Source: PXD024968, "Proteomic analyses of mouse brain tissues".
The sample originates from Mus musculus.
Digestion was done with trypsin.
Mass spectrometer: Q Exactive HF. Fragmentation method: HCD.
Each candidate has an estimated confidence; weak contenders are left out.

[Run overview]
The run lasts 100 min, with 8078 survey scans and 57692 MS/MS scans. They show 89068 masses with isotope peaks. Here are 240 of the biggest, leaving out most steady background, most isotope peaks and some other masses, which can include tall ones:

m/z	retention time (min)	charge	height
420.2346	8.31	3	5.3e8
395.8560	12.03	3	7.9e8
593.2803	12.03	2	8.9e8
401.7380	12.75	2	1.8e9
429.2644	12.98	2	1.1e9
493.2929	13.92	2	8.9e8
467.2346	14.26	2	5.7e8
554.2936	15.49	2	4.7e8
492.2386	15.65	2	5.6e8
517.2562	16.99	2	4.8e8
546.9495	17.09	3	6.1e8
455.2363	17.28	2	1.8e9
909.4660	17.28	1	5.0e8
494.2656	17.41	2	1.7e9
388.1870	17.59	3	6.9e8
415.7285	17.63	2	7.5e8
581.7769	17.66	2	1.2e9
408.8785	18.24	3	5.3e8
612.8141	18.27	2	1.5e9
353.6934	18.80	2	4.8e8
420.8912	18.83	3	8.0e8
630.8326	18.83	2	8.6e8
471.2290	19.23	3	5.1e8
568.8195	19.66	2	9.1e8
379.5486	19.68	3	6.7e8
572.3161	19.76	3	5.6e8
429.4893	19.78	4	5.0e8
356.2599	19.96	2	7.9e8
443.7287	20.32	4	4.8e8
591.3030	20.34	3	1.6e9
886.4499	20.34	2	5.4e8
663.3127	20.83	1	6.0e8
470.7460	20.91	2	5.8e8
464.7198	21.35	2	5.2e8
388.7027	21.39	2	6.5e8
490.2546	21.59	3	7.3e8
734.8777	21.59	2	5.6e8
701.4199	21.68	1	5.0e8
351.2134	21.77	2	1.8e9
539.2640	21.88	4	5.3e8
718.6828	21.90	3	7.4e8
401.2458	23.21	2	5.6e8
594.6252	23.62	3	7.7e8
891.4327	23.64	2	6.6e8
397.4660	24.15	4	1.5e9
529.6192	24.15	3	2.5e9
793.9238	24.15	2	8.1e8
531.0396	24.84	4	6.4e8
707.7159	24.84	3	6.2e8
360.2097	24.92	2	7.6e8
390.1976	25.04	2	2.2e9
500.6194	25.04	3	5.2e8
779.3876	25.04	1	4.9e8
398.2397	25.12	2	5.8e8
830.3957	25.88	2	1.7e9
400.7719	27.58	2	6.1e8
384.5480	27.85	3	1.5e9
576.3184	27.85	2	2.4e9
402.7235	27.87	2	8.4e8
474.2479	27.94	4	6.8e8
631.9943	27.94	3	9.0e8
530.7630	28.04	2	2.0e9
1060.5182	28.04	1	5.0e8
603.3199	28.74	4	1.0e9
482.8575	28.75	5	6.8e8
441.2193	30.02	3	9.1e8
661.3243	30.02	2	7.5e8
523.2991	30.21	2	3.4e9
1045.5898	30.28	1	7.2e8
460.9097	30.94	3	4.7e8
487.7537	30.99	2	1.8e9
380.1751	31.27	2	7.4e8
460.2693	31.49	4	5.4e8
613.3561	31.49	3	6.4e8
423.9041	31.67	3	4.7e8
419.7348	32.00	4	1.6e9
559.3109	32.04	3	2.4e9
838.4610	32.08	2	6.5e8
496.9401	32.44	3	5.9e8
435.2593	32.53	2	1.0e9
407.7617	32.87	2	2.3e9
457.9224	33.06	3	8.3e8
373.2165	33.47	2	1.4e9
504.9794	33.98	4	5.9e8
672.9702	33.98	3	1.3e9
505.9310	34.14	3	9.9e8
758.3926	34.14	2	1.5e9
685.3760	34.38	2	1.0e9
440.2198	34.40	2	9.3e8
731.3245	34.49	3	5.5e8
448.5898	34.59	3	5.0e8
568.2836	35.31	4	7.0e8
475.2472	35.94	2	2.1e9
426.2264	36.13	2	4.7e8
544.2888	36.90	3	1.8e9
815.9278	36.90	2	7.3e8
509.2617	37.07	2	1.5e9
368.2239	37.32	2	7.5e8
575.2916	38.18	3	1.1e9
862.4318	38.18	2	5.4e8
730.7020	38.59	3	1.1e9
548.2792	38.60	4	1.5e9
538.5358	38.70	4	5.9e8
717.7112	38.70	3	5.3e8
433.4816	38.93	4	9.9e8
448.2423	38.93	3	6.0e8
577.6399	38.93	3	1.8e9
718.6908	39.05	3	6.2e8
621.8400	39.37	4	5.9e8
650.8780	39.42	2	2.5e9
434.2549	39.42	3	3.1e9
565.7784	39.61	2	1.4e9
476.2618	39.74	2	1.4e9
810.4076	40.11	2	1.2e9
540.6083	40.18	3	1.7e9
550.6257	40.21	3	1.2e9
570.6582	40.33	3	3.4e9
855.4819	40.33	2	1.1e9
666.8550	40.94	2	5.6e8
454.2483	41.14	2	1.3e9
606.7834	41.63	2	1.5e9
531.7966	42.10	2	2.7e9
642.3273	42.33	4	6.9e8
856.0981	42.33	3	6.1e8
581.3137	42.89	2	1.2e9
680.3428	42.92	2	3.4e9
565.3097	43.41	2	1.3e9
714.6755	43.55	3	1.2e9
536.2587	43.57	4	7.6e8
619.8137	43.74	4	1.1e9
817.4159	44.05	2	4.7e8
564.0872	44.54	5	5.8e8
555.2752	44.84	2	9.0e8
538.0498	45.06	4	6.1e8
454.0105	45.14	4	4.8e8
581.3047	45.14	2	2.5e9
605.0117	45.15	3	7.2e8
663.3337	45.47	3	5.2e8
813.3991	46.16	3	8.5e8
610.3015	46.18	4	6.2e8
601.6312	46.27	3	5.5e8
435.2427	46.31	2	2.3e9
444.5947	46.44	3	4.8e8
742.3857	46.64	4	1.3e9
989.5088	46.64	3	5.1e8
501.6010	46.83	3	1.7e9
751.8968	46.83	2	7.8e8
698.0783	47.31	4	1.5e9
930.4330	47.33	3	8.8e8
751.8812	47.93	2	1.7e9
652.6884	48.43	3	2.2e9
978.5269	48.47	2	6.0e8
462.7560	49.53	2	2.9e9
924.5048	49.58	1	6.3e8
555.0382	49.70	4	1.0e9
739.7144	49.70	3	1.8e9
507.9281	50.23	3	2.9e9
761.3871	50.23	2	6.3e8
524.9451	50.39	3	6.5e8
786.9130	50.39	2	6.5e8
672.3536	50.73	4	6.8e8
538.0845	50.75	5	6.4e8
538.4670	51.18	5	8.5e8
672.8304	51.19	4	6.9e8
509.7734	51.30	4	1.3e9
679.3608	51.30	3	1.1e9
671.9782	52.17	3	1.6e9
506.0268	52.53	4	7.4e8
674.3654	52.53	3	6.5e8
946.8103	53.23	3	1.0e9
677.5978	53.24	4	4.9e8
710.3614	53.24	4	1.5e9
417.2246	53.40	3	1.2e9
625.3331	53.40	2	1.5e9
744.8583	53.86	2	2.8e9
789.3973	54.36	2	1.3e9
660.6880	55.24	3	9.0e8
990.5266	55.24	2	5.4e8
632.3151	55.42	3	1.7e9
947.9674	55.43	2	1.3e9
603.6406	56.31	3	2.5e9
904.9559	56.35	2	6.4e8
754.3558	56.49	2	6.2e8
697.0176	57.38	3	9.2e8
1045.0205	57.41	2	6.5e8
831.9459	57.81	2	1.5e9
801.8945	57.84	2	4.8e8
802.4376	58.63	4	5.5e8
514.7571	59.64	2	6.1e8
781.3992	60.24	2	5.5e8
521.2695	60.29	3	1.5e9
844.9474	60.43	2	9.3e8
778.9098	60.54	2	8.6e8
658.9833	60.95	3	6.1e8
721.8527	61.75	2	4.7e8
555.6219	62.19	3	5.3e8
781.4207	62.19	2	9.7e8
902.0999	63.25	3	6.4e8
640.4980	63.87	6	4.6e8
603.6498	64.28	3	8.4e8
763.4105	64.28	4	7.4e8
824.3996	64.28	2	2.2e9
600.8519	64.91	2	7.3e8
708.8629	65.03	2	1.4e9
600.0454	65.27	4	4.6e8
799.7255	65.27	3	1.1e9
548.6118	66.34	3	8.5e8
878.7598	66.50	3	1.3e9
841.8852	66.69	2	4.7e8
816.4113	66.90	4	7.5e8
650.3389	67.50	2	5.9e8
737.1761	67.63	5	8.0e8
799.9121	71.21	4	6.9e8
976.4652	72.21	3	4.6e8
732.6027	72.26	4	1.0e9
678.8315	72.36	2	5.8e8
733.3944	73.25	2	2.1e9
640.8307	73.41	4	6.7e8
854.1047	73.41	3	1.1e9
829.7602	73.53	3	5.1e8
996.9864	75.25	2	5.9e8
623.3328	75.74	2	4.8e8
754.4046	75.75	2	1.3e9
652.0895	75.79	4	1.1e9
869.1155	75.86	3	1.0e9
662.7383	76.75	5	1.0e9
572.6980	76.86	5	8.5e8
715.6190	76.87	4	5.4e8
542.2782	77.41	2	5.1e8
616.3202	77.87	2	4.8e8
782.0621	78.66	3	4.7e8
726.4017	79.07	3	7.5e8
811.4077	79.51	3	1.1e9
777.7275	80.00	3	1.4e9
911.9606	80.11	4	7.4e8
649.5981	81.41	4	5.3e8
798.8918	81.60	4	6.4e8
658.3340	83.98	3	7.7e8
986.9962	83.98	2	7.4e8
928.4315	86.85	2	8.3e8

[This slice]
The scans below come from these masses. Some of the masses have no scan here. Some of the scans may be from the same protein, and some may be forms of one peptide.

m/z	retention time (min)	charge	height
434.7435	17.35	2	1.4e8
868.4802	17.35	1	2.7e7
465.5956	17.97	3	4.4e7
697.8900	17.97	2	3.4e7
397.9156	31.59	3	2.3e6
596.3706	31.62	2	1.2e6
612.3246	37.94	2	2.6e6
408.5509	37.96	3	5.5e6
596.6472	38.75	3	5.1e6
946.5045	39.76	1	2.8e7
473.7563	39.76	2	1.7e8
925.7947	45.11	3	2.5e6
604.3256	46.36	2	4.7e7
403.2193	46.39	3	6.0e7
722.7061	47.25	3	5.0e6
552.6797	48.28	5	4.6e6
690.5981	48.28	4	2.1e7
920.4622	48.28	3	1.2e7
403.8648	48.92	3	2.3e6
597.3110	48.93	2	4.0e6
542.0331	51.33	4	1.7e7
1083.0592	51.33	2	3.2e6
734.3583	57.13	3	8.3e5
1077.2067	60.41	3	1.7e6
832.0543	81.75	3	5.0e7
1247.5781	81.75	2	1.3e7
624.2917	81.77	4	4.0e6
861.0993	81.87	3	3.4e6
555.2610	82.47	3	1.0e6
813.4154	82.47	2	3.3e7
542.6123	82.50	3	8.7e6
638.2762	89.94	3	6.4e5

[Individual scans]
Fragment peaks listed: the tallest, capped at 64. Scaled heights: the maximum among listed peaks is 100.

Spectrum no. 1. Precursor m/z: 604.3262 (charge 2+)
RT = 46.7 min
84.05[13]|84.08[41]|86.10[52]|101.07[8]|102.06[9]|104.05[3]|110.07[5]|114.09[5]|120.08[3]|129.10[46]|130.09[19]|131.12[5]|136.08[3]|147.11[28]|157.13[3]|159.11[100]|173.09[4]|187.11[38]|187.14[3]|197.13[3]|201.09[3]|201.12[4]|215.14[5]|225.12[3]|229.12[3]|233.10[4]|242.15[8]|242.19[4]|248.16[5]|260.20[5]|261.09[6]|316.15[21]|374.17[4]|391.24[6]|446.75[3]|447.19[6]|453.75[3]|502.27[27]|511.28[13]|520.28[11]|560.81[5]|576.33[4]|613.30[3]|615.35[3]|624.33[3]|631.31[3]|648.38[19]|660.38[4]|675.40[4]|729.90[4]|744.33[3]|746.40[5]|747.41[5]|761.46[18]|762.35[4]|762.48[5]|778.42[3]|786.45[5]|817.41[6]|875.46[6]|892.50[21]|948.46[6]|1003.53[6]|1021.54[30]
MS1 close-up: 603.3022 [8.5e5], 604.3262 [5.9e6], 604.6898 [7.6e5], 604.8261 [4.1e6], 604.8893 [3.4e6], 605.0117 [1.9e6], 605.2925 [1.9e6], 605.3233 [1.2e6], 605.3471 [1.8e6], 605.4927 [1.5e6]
Peptide: SVEMLKEMIK (prob. 0.99)
Protein: Pyruvate kinase PKM (Pkm, P52480)
Marked peaks:
  147.11 y1
  260.20 y2
  391.24 y3
  520.28 y4
  648.38 y5
  761.46 y6
  892.50 y7
  446.75 y7^2
  1021.54 y8
  511.28 y8^2
  560.81 y9^2
  187.11 b2
  316.15 b3
  447.19 b4
  817.41 b7
  948.46 b8
  129.10 y1-18
  130.09 y1-17
  242.19 y2-18
  502.27 y4-18
  1003.53 y8-18
  159.11 a2
  201.12 int(VE-28)
  229.12 int(VE)
  233.10 int(EM-28)
  261.09 int(EM)
  374.17 int(EML)
  84.05 imm. E-18
  84.08 imm. K-17
  86.10 imm. L/I
  102.06 imm. E
  104.05 imm. M

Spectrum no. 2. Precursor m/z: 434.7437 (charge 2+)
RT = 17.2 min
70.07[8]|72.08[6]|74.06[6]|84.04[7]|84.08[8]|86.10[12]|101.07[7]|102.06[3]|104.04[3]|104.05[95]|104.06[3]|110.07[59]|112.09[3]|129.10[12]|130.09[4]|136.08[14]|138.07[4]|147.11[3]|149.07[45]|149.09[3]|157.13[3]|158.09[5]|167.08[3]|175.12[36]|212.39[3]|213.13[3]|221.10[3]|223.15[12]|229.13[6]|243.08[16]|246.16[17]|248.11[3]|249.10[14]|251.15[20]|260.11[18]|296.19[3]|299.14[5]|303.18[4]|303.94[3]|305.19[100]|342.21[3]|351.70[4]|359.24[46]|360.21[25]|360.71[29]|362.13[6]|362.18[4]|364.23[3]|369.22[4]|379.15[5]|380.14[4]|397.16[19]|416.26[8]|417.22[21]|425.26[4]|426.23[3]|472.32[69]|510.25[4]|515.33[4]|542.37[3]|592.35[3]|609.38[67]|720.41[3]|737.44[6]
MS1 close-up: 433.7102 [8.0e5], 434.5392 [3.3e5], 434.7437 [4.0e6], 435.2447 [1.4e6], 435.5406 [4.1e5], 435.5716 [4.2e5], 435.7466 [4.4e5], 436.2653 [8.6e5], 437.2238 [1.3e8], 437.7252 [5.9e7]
Peptide: MQHLIAR (prob. 0.99)
Protein: Pyruvate kinase PKM (Pkm, P52480)
Marked peaks:
  175.12 y1
  246.16 y2
  359.24 y3
  472.32 y4
  609.38 y5
  305.19 y5^2
  737.44 y6
  369.22 y6^2
  260.11 b2
  397.16 b3
  510.25 b4
  158.09 y1-17
  229.13 y2-17
  342.21 y3-17
  592.35 y5-17
  720.41 y6-17
  360.71 y6-17^2
  243.08 b2-17
  379.15 b3-18
  380.14 b3-17
  426.23 precursor-17^2
  223.15 int(HL-28)
  251.15 int(HL)
  364.23 int(HLI)
  84.04 imm. Q-17
  86.10 imm. L/I
  101.07 imm. Q
  104.05 imm. M
  110.07 imm. H
  112.09 imm. R-17

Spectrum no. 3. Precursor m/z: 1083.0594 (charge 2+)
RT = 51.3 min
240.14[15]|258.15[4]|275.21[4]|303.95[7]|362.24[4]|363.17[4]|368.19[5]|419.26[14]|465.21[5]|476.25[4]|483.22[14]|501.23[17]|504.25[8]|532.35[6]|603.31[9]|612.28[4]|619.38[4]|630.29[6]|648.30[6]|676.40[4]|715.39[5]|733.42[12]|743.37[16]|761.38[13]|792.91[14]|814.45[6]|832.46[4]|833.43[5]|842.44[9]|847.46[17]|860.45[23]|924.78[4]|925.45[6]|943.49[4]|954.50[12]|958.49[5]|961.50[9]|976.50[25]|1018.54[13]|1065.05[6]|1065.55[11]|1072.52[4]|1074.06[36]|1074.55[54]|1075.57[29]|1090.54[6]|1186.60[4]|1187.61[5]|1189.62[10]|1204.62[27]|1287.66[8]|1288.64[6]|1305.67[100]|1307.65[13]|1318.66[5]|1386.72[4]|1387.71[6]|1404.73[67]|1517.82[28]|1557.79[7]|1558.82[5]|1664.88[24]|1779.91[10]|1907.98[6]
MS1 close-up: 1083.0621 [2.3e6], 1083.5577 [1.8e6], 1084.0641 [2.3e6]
Peptide: EKGADFLVTEVENGGSLGSKK (prob. 0.99)
Protein: Pyruvate kinase PKM (Pkm, P52480)
Marked peaks:
  275.21 y2
  362.24 y3
  419.26 y4
  532.35 y5
  619.38 y6
  676.40 y7
  733.42 y8
  847.46 y9
  976.50 y10
  1075.57 y11
  1204.62 y12
  1305.67 y13
  1404.73 y14
  1517.82 y15
  1664.88 y16
  1779.91 y17
  1907.98 y19
  954.50 y19^2
  1018.54 y20^2
  258.15 b2
  501.23 b5
  648.30 b6
  761.38 b7
  860.45 b8
  961.50 b9
  1090.54 b10
  1189.62 b11
  1318.66 b12
  958.49 y10-18
  1186.60 y12-18
  1287.66 y13-18
  1288.64 y13-17
  1386.72 y14-18
  1387.71 y14-17
  240.14 b2-18
  368.19 b4-18
  483.22 b5-18
  630.29 b6-18
  743.37 b7-18
  842.44 b8-18
  943.49 b9-18
  1072.52 b10-18
  832.46 a8
  1074.06 precursor-18^2
  1074.55 precursor-17^2
  1187.61 y12-18 iso1

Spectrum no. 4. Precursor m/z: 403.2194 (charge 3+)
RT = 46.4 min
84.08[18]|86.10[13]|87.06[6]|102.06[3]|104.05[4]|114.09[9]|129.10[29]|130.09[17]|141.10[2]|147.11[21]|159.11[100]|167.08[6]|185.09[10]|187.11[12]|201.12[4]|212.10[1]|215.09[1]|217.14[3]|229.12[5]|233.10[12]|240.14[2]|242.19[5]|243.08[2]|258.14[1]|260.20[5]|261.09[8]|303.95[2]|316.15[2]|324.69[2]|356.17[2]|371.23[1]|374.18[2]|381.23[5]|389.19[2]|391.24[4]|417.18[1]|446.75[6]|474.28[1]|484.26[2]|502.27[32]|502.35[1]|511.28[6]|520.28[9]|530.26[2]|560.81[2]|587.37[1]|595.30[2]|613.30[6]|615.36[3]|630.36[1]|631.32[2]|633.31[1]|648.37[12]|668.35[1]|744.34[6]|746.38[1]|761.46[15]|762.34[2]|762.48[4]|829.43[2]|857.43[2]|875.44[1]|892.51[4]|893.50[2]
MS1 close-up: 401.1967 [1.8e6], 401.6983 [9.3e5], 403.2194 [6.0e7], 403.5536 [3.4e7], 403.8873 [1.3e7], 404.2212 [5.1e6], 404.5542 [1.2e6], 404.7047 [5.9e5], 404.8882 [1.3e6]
The same neutral mass as scan 1, in a different charge state and at about the same time. The peaks in common include scan 1's y3, y4, y5, y6, y7, y7^2, y8^2 and y9^2.
Peptide: SVEMLKEMIK (prob. 0.99)
Protein: Pyruvate kinase PKM (Pkm, P52480)
Marked peaks:
  147.11 y1
  260.20 y2
  391.24 y3
  520.28 y4
  648.37 y5
  324.69 y5^2
  761.46 y6
  381.23 y6^2
  892.51 y7
  446.75 y7^2
  511.28 y8^2
  560.81 y9^2
  187.11 b2
  316.15 b3
  129.10 y1-18
  130.09 y1-17
  242.19 y2-18
  502.27 y4-18
  630.36 y5-18
  159.11 a2
  201.12 int(VE-28)
  229.12 int(VE)
  233.10 int(EM-28)
  240.14 int(KE-18)
  243.08 int(EM-18)
  258.14 int(KE)
  261.09 int(EM)
  356.17 int(EML-18)
  371.23 int(LKE)
  374.18 int(EML)
  389.19 int(KEM)
  84.08 imm. K-17
  86.10 imm. L/I
  102.06 imm. E
  104.05 imm. M

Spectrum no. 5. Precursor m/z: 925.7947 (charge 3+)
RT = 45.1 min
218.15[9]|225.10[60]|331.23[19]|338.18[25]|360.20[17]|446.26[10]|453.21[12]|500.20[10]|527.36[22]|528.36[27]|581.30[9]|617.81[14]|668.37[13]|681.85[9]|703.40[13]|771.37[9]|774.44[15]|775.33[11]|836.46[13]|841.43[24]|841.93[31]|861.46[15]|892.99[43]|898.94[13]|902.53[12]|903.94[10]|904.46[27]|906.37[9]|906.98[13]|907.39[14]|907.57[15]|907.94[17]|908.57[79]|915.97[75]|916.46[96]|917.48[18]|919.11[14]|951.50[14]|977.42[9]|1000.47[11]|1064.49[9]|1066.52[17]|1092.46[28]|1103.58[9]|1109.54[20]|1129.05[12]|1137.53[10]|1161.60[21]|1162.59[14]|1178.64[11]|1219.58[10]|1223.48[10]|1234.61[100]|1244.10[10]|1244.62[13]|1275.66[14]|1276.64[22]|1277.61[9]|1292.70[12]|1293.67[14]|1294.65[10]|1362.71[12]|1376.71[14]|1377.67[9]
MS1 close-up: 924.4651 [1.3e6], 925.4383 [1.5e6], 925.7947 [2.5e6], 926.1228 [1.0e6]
Peptide: SHIDKTLM[Oxidation]LNEDKPADDYSAVLQR (prob. 0.90)
Protein: Sarcalumenin (Srl, Q7TQ48)
Marked peaks:
  836.46 y7
  951.50 y8
  1066.52 y9
  1234.61 y11
  617.81 y11^2
  1362.71 y12
  681.85 y12^2
  1219.58 y21^2
  225.10 b2
  338.18 b3
  453.21 b4
  581.30 b5
  771.37 b13^2
  903.94 b16-18^2
  904.46 precursor-64^3

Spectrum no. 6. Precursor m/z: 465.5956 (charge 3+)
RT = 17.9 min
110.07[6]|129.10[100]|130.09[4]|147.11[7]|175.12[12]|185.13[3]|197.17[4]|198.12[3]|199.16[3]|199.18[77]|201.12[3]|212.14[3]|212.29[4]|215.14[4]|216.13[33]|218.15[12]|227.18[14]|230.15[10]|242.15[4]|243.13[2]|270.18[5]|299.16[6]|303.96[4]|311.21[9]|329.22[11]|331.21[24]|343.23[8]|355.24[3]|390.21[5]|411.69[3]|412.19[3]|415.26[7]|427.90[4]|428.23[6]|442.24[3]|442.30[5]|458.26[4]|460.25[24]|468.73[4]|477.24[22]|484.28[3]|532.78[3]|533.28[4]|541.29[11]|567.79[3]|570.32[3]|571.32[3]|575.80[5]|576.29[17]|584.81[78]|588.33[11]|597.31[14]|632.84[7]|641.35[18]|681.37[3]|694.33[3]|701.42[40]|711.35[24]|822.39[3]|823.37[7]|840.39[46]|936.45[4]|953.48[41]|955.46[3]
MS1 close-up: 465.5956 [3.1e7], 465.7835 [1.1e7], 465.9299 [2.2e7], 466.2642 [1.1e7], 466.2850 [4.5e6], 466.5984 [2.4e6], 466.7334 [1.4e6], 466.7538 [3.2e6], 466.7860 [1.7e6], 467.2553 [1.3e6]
Peptide: IISKIENHEGVR (prob. 0.99)
Protein: Pyruvate kinase PKM (Pkm, P52480)
Marked peaks:
  175.12 y1
  331.21 y3
  460.25 y4
  597.31 y5
  299.16 y5^2
  711.35 y6
  840.39 y7
  953.48 y8
  477.24 y8^2
  541.29 y9^2
  584.81 y10^2
  390.21 y10^3
  641.35 y11^2
  427.90 y11^3
  227.18 b2
  442.30 b4
  442.24 y4-18
  694.33 y6-17
  822.39 y7-18
  823.37 y7-17
  411.69 y7-18^2
  936.45 y8-17
  468.73 y8-17^2
  532.78 y9-17^2
  575.80 y10-18^2
  576.29 y10-17^2
  632.84 y11-17^2
  199.18 a2
  198.12 int(SK-18)
  201.12 int(IS)
  215.14 int(IE-28)
  216.13 int(SK)
  243.13 int(IE)
  311.21 int(ISK-18)
  329.22 int(ISK)
  458.26 int(SKIE)
  110.07 imm. H
  428.23 y11^3 iso1

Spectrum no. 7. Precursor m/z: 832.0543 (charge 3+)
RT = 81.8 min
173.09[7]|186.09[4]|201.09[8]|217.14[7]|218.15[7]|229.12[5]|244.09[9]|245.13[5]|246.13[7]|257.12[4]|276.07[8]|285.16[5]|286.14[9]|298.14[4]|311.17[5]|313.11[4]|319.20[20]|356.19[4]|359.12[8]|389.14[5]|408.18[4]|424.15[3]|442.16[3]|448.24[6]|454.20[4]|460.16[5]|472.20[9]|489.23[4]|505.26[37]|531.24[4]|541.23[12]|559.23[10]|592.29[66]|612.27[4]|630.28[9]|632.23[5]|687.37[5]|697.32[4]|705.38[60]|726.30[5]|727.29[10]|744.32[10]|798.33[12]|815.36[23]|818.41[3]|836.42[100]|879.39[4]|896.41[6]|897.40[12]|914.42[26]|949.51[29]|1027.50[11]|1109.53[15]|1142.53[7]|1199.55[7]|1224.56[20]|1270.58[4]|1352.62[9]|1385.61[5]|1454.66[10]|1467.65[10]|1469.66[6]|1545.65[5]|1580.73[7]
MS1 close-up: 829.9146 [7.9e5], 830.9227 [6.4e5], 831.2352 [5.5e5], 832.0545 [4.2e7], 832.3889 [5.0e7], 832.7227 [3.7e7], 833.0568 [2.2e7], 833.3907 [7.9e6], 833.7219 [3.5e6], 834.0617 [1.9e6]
Peptide: AEGSDVANAVLDGADC[Carbamidomethyl]IMLSGETAK (prob. 0.99)
Protein: Pyruvate kinase PKM (Pkm, P52480)
Marked peaks:
  218.15 y2
  319.20 y3
  448.24 y4
  505.26 y5
  592.29 y6
  705.38 y7
  836.42 y8
  949.51 y9
  1109.53 y10
  1224.56 y11
  1352.62 y13
  1467.65 y14
  1580.73 y15
  201.09 b2
  460.16 b5
  559.23 b6
  630.28 b7
  744.32 b8
  815.36 b9
  914.42 b10
  1027.50 b11
  1142.53 b12
  1199.55 b13
  1270.58 b14
  1385.61 b15
  1545.65 b16
  687.37 y7-18
  818.41 y8-18
  442.16 b5-18
  541.23 b6-18
  612.27 b7-18
  726.30 b8-18
  727.29 b8-17
  798.33 b9-17
  896.41 b10-18
  897.40 b10-17
  173.09 a2
  531.24 a6
  186.09 int(AN)
  217.14 int(IM-28)
  229.12 int(LD)
  244.09 int(DGA)
  245.13 int(IM)
  257.12 int(ANA)
  276.07 int(DC[Carbamidomethyl])
  285.16 int(VAN)
  286.14 int(DVA)
  356.19 int(VANA)
  359.12 int(DGAD)

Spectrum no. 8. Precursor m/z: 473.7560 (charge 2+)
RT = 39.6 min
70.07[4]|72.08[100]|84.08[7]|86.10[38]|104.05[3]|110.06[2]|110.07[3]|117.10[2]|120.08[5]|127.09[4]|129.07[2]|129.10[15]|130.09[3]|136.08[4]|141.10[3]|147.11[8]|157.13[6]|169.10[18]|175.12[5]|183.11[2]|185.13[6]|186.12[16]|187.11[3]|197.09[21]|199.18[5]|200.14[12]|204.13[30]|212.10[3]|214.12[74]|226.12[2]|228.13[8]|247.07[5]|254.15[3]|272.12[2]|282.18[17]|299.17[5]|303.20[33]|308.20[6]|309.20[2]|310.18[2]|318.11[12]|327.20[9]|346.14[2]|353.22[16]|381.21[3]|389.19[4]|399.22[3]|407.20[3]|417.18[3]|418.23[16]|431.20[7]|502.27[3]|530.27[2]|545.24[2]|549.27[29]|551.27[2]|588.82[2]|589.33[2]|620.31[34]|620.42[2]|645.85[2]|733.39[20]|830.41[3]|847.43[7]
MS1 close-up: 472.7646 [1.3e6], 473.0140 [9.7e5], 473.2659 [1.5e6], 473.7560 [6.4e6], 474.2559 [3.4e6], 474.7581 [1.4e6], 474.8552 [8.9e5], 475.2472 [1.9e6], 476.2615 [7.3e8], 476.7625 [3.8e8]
Peptide: VNLAMDVGK (prob. 0.99)
Protein: Pyruvate kinase PKM (Pkm, P52480)
Marked peaks:
  147.11 y1
  204.13 y2
  303.20 y3
  418.23 y4
  549.27 y5
  620.31 y6
  733.39 y7
  847.43 y8
  214.12 b2
  327.20 b3
  129.10 y1-18
  130.09 y1-17
  187.11 y2-17
  830.41 y8-17
  197.09 b2-17
  309.20 b3-18
  310.18 b3-17
  381.21 b4-17
  186.12 a2
  157.13 int(LA-28)
  185.13 int(LA)
  200.14 int(NL-28)
  228.13 int(NL)
  247.07 int(MD)
  272.12 int(DVG)
  299.17 int(NLA)
  318.11 int(AMD)
  346.14 int(MDV)
  417.18 int(AMDV)
  431.20 int(LAMD)
  72.08 imm. V
  84.08 imm. K-17
  86.10 imm. L/I
  104.05 imm. M

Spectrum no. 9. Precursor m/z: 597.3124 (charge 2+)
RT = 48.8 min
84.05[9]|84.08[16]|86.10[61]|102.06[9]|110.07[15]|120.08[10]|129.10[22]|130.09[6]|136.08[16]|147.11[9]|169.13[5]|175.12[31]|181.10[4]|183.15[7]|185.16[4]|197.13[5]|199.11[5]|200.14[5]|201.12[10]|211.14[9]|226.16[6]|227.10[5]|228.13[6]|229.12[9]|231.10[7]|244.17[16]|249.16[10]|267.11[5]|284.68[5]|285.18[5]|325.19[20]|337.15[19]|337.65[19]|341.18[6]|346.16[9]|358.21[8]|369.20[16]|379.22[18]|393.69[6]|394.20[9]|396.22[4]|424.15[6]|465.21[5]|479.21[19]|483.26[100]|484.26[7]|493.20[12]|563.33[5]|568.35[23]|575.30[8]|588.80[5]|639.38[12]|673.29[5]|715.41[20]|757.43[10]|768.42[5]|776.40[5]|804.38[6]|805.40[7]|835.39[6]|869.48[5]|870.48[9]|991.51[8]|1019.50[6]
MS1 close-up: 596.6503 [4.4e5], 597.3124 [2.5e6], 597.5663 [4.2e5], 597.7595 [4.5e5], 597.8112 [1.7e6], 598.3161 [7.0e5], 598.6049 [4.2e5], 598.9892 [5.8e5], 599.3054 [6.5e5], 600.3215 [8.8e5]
Peptide: unassigned

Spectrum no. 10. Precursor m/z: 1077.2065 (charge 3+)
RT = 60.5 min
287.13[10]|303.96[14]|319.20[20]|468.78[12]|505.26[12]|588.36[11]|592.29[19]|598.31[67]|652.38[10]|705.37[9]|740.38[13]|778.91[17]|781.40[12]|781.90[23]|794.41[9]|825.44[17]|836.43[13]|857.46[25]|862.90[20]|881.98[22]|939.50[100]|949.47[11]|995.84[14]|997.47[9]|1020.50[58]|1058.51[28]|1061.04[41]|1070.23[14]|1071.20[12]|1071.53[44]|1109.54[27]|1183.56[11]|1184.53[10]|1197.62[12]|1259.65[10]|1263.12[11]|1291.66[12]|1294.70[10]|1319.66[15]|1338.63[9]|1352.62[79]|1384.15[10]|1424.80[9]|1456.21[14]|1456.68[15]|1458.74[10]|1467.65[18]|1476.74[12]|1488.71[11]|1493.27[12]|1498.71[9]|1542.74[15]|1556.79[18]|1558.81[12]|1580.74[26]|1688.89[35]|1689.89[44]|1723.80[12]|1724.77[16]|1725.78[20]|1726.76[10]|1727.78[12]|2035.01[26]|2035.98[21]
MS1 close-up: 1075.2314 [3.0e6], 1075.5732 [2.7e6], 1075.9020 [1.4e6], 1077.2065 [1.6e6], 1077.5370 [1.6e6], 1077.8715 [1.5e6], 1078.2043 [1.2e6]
Relative to scan 7, this peptide measures about 735.46 Da heavier. Recurring here: that scan's y5, y6, y7, y8, y10, y13, y14 and y15. Moved by the same mass: scan 7's b6 to 1294.70 (b12 here).
Peptide: KPRPTRAEGSDVANAVLDGADC[Carbamidomethyl]IMLSGETAK (prob. 0.90)
Protein: Pyruvate kinase PKM (Pkm, P52480)
Marked peaks:
  319.20 y3
  505.26 y5
  592.29 y6
  705.37 y7
  836.43 y8
  1109.54 y10
  1352.62 y13
  1467.65 y14
  1580.74 y15
  2035.01 y20
  468.78 b8^2
  598.31 b11^2
  1294.70 b12
  740.38 b14^2
  825.44 b16^2
  881.98 b17^2
  939.50 b18^2
  1061.04 b21^2
  1197.62 b23^2
  1263.12 b24^2
  1319.66 b25^2
  1456.21 b28^2
  1542.74 y30-17^2
  1071.20 precursor-18^3
  1071.53 precursor-17^3

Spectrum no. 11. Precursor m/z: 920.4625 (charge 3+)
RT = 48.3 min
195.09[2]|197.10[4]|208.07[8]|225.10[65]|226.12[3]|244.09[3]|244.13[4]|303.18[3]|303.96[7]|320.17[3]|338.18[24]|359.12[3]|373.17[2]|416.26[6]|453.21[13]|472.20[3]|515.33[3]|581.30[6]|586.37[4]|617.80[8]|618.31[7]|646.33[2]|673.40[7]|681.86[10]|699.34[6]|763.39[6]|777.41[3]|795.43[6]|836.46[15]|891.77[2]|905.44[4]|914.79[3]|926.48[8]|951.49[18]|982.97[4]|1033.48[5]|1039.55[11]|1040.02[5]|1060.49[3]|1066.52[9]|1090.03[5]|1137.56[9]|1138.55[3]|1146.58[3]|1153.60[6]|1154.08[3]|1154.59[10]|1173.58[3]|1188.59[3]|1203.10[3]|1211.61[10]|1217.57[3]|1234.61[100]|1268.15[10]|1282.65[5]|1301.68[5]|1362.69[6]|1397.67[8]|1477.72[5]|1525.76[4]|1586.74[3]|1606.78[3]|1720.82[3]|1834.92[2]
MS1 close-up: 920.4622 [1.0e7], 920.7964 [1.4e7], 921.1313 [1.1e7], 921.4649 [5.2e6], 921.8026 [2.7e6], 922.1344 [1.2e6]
Relative to scan 5, the neutral mass is about 16.00 Da lighter. Shared peaks include scan 5's b5, y7, y8, y9, y11, y11^2, y12 and y12^2. Moved by the same mass, divided by the ion's charge: that scan's b13^2 to 763.39.
Peptide: SHIDKTLMLNEDKPADDYSAVLQR (prob. 0.99)
Protein: Sarcalumenin (Srl, Q7TQ48)
Marked peaks:
  303.18 y2
  416.26 y3
  515.33 y4
  586.37 y5
  673.40 y6
  836.46 y7
  951.49 y8
  1066.52 y9
  1137.56 y10
  1234.61 y11
  617.80 y11^2
  1362.69 y12
  681.86 y12^2
  1477.72 y13
  1606.78 y14
  1720.82 y15
  982.97 y17^2
  1090.03 y19^2
  1154.08 y20^2
  1211.61 y21^2
  1268.15 y22^2
  225.10 b2
  338.18 b3
  453.21 b4
  581.30 b5
  795.43 b7
  926.48 b8
  1039.55 b9
  1153.60 b10
  1282.65 b11
  1397.67 b12
  699.34 b12^2
  1525.76 b13
  763.39 b13^2
  1217.57 y11-17
  1203.10 y21-17^2
  320.17 b3-18
  197.10 a2
  914.79 precursor-17^3
  244.09 int(NE)
  244.13 int(DK)
  359.12 int(NED)
  373.17 int(EDK)
  472.20 int(LNED)

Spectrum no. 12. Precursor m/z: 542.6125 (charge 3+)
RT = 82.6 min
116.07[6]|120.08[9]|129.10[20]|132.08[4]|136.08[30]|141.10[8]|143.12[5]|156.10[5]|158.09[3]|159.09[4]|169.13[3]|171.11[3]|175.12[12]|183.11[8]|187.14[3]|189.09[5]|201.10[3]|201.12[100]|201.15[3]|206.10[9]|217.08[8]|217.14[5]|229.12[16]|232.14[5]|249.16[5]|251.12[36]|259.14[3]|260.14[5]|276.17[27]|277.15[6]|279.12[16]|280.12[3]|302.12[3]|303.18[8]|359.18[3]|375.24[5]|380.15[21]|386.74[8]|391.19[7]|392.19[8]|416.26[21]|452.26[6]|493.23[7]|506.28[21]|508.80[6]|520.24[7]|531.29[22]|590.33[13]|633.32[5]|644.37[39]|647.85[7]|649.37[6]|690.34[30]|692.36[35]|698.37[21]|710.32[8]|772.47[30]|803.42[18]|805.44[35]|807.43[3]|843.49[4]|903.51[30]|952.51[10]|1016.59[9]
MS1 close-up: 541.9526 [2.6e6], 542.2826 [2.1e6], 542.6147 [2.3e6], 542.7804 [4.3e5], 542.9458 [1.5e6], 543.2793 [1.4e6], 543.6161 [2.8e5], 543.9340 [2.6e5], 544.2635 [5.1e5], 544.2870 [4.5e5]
Peptide: STMINYLLGLEDTR (prob. 0.99)
Protein: Sarcalumenin (Srl, Q7TQ48)
Marked peaks:
  175.12 y1
  276.17 y2
  391.19 y3
  520.24 y4
  633.32 y5
  690.34 y6
  803.42 y7
  189.09 b2
  710.32 b6
  158.09 y1-17
  259.14 y2-17
  531.29 y9-18^2
  302.12 b3-18
  359.18 int(MIN)
  136.08 imm. Y
Further peaks fit a co-eluting peptide: MFLWMVTR (2+, m/z 542.28): y3 375.24, y4 506.28, y5 692.36, y6 805.44, y7 952.51

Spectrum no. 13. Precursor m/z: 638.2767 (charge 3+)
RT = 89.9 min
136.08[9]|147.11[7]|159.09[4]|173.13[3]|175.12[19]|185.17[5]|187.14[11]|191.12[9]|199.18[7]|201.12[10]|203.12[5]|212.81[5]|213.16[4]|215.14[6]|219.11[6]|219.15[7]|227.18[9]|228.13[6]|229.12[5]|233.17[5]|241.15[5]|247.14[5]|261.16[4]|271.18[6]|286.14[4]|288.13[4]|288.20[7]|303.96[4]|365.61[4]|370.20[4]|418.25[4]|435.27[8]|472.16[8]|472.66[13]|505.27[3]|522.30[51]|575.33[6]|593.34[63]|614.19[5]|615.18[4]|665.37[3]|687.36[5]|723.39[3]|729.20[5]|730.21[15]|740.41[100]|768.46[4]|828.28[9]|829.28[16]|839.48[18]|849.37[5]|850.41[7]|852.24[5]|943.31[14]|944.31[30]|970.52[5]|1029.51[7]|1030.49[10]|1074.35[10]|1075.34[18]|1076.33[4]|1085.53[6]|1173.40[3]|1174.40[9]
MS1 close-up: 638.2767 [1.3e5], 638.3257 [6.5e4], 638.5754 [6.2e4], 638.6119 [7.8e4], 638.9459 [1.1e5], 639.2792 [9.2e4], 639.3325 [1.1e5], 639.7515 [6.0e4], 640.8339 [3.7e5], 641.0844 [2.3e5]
Peptide: FGVEQDVDMVFASFIR and an iron(III) ion in place of three protons (+52.911 Da), position not fixed by the fragments (prob. 0.90)
Protein: Pyruvate kinase PKM (Pkm, P52480)
Marked peaks:
  175.12 y1
  288.20 y2
  435.27 y3
  522.30 y4
  593.34 y5
  740.41 y6
  839.48 y7
  970.52 y8
  1085.53 y9
  729.20 b6
  828.28 b7
  943.31 b8
  1074.35 b9
  1173.40 b10
  271.18 y2-17
  418.25 y3-17
  505.27 y4-17
  575.33 y5-18
  723.39 y6-17
  191.12 int(FA-28)
  201.12 int(VE-28)
  219.11 int(FA)
  219.15 int(VF-28)
  229.12 int(VE)
  233.17 int(FI-28)
  247.14 int(VF)
  261.16 int(FI)
  286.14 int(GVE)

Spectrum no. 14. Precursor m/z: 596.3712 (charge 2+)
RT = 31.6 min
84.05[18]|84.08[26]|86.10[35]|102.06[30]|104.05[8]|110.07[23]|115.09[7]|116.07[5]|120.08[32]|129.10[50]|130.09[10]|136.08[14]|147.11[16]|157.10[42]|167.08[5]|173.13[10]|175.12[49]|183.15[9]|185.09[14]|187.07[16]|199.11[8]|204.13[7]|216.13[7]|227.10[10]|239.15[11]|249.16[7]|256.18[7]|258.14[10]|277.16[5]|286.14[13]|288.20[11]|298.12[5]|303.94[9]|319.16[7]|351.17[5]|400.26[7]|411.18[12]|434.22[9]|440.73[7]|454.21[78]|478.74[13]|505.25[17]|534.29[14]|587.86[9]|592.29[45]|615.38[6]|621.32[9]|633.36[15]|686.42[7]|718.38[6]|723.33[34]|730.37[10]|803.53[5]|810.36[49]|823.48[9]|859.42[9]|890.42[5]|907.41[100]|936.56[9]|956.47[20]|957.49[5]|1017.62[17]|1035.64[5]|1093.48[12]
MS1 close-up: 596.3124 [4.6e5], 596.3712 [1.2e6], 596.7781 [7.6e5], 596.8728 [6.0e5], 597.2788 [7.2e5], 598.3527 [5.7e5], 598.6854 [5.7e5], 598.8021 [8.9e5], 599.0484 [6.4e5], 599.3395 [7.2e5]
Peptide: VRIHALLVDR (prob. 0.99)
Protein: Sarcalumenin (Srl, Q7TQ48)
Marked peaks:
  175.12 y1
  615.38 y5
  686.42 y6
  823.48 y7
  936.56 y8
  256.18 b2
  803.53 b7
  1017.62 b9
  239.15 b2-17
  587.86 precursor-17^2
  86.10 imm. L/I
  110.07 imm. H
Further peaks fit a co-eluting peptide: VGEPSMSAMQR (2+, m/z 596.78): b2 157.10, b3 286.14, y3 434.22, y4 505.25, y5 592.29, y6 723.33, y7 810.36, y8 907.41

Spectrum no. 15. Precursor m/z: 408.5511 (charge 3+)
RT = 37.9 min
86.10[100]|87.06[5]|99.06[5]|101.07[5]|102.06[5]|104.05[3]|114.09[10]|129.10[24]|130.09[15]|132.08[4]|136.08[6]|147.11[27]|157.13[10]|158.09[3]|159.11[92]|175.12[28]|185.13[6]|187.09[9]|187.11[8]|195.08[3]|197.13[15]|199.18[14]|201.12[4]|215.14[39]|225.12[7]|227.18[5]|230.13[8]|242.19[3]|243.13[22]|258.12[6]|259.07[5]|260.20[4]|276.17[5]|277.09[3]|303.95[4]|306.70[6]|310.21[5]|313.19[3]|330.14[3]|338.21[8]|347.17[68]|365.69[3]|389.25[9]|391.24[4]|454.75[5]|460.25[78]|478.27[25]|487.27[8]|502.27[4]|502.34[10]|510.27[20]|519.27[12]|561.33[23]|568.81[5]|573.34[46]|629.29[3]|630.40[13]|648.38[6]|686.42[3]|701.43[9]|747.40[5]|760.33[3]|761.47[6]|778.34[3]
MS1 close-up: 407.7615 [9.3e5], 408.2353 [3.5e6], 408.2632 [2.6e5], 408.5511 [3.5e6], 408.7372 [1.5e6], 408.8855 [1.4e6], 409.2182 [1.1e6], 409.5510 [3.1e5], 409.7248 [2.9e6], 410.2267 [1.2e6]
Compared with scan 1, this peptide measures about 15.99 Da heavier. Shared peaks include scan 1's b2, y1, y2, y3, y5 and y6. Shifted by that mass, divided by the ion's charge: that scan's y7^2 to 454.75, y8^2 to 519.27, y9^2 to 568.81.
Peptide: SVEM[Oxidation]LKEMIK (prob. 0.99)
Protein: Pyruvate kinase PKM (Pkm, P52480)
Marked peaks:
  147.11 y1
  260.20 y2
  391.24 y3
  648.38 y5
  761.47 y6
  454.75 y7^2
  519.27 y8^2
  568.81 y9^2
  187.11 b2
  129.10 y1-18
  130.09 y1-17
  242.19 y2-18
  502.27 y4-18
  487.27 y8-64^2
  510.27 y8-18^2
  159.11 a2
  86.10 imm. L/I
  102.06 imm. E
  104.05 imm. M

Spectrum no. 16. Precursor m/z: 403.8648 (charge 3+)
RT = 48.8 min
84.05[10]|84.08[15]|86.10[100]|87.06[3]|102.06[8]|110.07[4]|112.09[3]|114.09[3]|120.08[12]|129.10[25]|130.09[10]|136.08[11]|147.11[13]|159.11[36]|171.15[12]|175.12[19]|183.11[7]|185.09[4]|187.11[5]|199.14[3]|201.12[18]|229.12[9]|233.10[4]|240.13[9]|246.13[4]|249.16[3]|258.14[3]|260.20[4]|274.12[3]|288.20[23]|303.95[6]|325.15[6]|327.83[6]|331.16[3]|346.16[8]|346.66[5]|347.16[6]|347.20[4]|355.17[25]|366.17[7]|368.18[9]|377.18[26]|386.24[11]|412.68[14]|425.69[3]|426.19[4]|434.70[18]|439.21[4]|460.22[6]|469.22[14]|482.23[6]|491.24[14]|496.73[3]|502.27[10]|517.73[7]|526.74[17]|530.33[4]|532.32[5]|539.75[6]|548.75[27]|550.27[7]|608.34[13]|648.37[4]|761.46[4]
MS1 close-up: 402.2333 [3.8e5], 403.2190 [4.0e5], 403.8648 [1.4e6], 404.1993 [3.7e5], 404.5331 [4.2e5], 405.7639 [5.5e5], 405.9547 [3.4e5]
Peptide: LDIDSAPITAR plus a calcium ion in place of two protons (+37.947 Da), site not determined (prob. 0.90)
Protein: Pyruvate kinase PKM (Pkm, P52480)
Marked peaks:
  175.12 y1
  347.20 y3
  434.70 y8^2
  491.24 y9^2
  327.83 y9^3
  548.75 y10^2
  366.17 y10^3
  229.12 b2
  425.69 y8-18^2
  426.19 y8-17^2
  482.23 y9-18^2
  539.75 y10-18^2
  201.12 a2
  86.10 imm. L/I
  112.09 imm. R-17

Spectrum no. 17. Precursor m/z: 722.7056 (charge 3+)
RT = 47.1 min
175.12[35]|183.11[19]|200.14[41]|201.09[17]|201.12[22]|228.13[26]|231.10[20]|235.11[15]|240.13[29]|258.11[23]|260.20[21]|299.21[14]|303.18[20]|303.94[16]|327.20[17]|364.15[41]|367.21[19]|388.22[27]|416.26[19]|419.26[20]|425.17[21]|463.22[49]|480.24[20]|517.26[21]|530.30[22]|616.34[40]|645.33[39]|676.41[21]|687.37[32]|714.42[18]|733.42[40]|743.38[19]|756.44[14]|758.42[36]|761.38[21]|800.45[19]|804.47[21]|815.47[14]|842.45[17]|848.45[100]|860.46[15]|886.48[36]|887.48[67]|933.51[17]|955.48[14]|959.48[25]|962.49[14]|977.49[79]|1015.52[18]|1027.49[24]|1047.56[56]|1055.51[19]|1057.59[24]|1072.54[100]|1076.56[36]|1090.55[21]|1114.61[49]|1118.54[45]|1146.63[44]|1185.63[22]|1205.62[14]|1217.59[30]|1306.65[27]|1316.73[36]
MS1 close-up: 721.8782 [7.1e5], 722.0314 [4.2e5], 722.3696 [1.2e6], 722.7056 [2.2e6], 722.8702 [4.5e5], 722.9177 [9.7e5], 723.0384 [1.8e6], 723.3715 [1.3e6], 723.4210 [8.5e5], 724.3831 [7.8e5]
Against scan 3, this peptide measures about 0.99 Da heavier. Recurring here: scan 3's b7, b8, b10, y4 and y8. Shifted by that mass: that scan's y9 to 848.45, y10 to 977.49, y11 to 1076.56, y13 to 1306.65.
Peptide: EKGADFLVTEVEN[Deamidated]GGSLGSKK (prob. 0.90)
Protein: Pyruvate kinase PKM (Pkm, P52480)
Marked peaks:
  419.26 y4
  733.42 y8
  367.21 y8^2
  848.45 y9
  977.49 y10
  1076.56 y11
  1306.65 y13
  761.38 b7
  860.46 b8
  1090.55 b10
  959.48 y10-18
  480.24 y10-18^2
  240.13 b2-18
  743.38 b7-18
  1072.54 b10-18

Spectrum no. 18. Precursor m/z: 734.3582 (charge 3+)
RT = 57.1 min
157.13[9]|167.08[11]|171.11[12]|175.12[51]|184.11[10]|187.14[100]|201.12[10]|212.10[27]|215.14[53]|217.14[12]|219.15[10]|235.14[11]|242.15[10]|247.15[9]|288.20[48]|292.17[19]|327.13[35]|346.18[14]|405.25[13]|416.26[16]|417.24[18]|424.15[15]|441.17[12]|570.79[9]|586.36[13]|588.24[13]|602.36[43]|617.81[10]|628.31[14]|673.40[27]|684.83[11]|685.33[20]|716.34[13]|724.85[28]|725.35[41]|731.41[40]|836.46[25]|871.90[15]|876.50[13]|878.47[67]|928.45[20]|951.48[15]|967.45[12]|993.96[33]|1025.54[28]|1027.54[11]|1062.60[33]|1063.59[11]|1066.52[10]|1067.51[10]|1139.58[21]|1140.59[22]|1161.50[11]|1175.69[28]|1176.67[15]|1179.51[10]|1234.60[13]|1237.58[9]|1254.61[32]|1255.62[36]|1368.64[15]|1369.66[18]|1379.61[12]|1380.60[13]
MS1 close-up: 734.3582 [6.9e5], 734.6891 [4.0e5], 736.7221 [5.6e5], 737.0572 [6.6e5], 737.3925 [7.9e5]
Against scan 11, the neutral mass is about 558.31 Da lighter. Recurring here: that scan's y3, y5, y6, y7, y8, y9, y11 and y11^2. Shifted by that mass: scan 11's b13 to 967.45 (b8 here).
Peptide: TLMLNEDKPADDYSAVLQR with a sodium ion in place of a proton (+21.982 Da); the site is not settled (prob. 0.90)
Protein: Sarcalumenin (Srl, Q7TQ48)
Marked peaks:
  175.12 y1
  416.26 y3
  586.36 y5
  673.40 y6
  836.46 y7
  951.48 y8
  1066.52 y9
  1234.60 y11
  617.81 y11^2
  871.90 y15^2
  928.45 y16^2
  993.96 y17^2
  215.14 b2
  346.18 b3
  967.45 b8
  685.33 b6-17
  187.14 a2

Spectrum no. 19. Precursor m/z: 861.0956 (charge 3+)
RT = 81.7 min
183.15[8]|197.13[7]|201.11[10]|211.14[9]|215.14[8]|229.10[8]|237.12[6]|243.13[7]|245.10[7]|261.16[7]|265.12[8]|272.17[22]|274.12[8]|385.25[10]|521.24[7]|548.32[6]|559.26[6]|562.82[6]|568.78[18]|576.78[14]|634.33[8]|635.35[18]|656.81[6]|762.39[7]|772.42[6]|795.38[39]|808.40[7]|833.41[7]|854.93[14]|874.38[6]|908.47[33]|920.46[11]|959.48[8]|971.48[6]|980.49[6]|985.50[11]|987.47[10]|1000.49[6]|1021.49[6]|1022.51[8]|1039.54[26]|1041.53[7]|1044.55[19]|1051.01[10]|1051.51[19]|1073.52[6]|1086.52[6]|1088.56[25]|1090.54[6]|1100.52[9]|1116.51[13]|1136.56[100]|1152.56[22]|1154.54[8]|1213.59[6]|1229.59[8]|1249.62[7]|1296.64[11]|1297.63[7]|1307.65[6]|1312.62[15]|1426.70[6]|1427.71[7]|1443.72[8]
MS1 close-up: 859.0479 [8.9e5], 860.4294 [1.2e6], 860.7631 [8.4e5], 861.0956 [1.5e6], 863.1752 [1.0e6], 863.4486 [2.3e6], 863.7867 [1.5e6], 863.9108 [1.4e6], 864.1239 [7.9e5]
Peptide: unidentified

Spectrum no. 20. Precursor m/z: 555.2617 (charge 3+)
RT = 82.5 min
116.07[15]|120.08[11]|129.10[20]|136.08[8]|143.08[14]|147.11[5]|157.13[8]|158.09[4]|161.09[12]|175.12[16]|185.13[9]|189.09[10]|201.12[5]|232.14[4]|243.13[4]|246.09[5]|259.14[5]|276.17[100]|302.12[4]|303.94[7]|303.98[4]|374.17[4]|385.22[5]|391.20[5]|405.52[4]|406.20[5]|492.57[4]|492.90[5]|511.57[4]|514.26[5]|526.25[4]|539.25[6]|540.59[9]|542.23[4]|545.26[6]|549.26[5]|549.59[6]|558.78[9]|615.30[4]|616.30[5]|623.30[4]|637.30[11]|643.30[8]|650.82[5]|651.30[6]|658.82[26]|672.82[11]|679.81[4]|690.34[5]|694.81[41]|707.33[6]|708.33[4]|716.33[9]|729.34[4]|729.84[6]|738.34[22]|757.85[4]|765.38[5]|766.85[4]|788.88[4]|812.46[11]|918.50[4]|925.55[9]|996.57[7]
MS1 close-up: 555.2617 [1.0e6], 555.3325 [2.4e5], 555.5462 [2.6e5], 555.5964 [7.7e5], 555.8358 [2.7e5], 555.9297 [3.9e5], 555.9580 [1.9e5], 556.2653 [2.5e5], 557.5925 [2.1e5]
Peptide: STMINYLLGLEDTR with a calcium ion in place of two protons (+37.947 Da); the site is not settled (prob. 0.40) or something unlisted (prob. 0.60)
Protein: Sarcalumenin (Srl, Q7TQ48), if the peptide is right
Marked peaks:
  175.12 y1
  276.17 y2
  391.20 y3
  672.82 y11^2
  738.34 y12^2
  492.57 y12^3
  788.88 y13^2
  526.25 y13^3
  189.09 b2
  158.09 y1-17
  259.14 y2-17
  374.17 y3-17
  729.34 y12-18^2
  729.84 y12-17^2
  302.12 b3-18
  161.09 a2
  549.26 precursor-18^3
  549.59 precursor-17^3
  136.08 imm. Y
  492.90 y12^3 iso1

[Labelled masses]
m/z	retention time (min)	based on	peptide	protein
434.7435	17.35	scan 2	MQHLIAR	Pkm
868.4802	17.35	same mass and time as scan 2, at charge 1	MQHLIAR	Pkm
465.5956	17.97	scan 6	IISKIENHEGVR	Pkm
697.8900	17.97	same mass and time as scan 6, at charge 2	IISKIENHEGVR	Pkm
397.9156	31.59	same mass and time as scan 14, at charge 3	VRIHALLVDR	Srl
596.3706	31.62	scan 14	VRIHALLVDR	Srl
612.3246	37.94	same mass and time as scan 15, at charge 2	SVEM[Oxidation]LKEMIK	Pkm
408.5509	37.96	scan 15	SVEM[Oxidation]LKEMIK	Pkm
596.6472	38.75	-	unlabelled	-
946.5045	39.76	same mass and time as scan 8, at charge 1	VNLAMDVGK	Pkm
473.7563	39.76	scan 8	VNLAMDVGK	Pkm
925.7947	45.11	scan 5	SHIDKTLM[Oxidation]LNEDKPADDYSAVLQR	Srl
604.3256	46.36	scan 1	SVEMLKEMIK	Pkm
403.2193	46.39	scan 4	SVEMLKEMIK	Pkm
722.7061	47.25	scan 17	EKGADFLVTEVEN[Deamidated]GGSLGSKK	Pkm
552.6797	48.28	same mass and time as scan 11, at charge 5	SHIDKTLMLNEDKPADDYSAVLQR	Srl
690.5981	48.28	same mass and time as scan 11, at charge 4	SHIDKTLMLNEDKPADDYSAVLQR	Srl
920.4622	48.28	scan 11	SHIDKTLMLNEDKPADDYSAVLQR	Srl
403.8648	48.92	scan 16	LDIDSAPITAR with a calcium ion in place of two protons (+37.947 Da) (unlocalised)	Pkm
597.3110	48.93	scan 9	unlabelled	-
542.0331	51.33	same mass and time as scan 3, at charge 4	EKGADFLVTEVENGGSLGSKK	Pkm
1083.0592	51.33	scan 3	EKGADFLVTEVENGGSLGSKK	Pkm
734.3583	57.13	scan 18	TLMLNEDKPADDYSAVLQR with a sodium ion in place of a proton (+21.982 Da); the site is not settled	Srl
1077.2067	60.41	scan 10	KPRPTRAEGSDVANAVLDGADC[Carbamidomethyl]IMLSGETAK	Pkm
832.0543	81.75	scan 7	AEGSDVANAVLDGADC[Carbamidomethyl]IMLSGETAK	Pkm
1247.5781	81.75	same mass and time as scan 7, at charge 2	AEGSDVANAVLDGADC[Carbamidomethyl]IMLSGETAK	Pkm
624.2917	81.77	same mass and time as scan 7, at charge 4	AEGSDVANAVLDGADC[Carbamidomethyl]IMLSGETAK	Pkm
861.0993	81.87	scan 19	unlabelled	-
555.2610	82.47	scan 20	STMINYLLGLEDTR + a calcium ion in place of two protons (+37.947 Da) (site open) (only a guess)	Srl, if the peptide is right
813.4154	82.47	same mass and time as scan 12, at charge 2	STMINYLLGLEDTR	Srl
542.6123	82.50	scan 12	STMINYLLGLEDTR	Srl
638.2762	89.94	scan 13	FGVEQDVDMVFASFIR + an iron(III) ion in place of three protons (+52.911 Da) (site open)	Pkm

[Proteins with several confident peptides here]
- Scans 1, 2, 3, 4, 6, 7, 8, 10, 13, 15, 16 and 17: 9 peptides of Pyruvate kinase PKM (Pkm, P52480). These scans cover residues 33-43, 57-66, 187-207, 231-246, 267-278, 337-367, 377-383 and 490-498 of its 531 residues.
- Scans 5, 11, 12, 14 and 18: 4 peptides of Sarcalumenin (Srl, Q7TQ48). These scans cover residues 35-58, 106-119 and 339-348 of its 472 residues. Scan 20 may belong here too.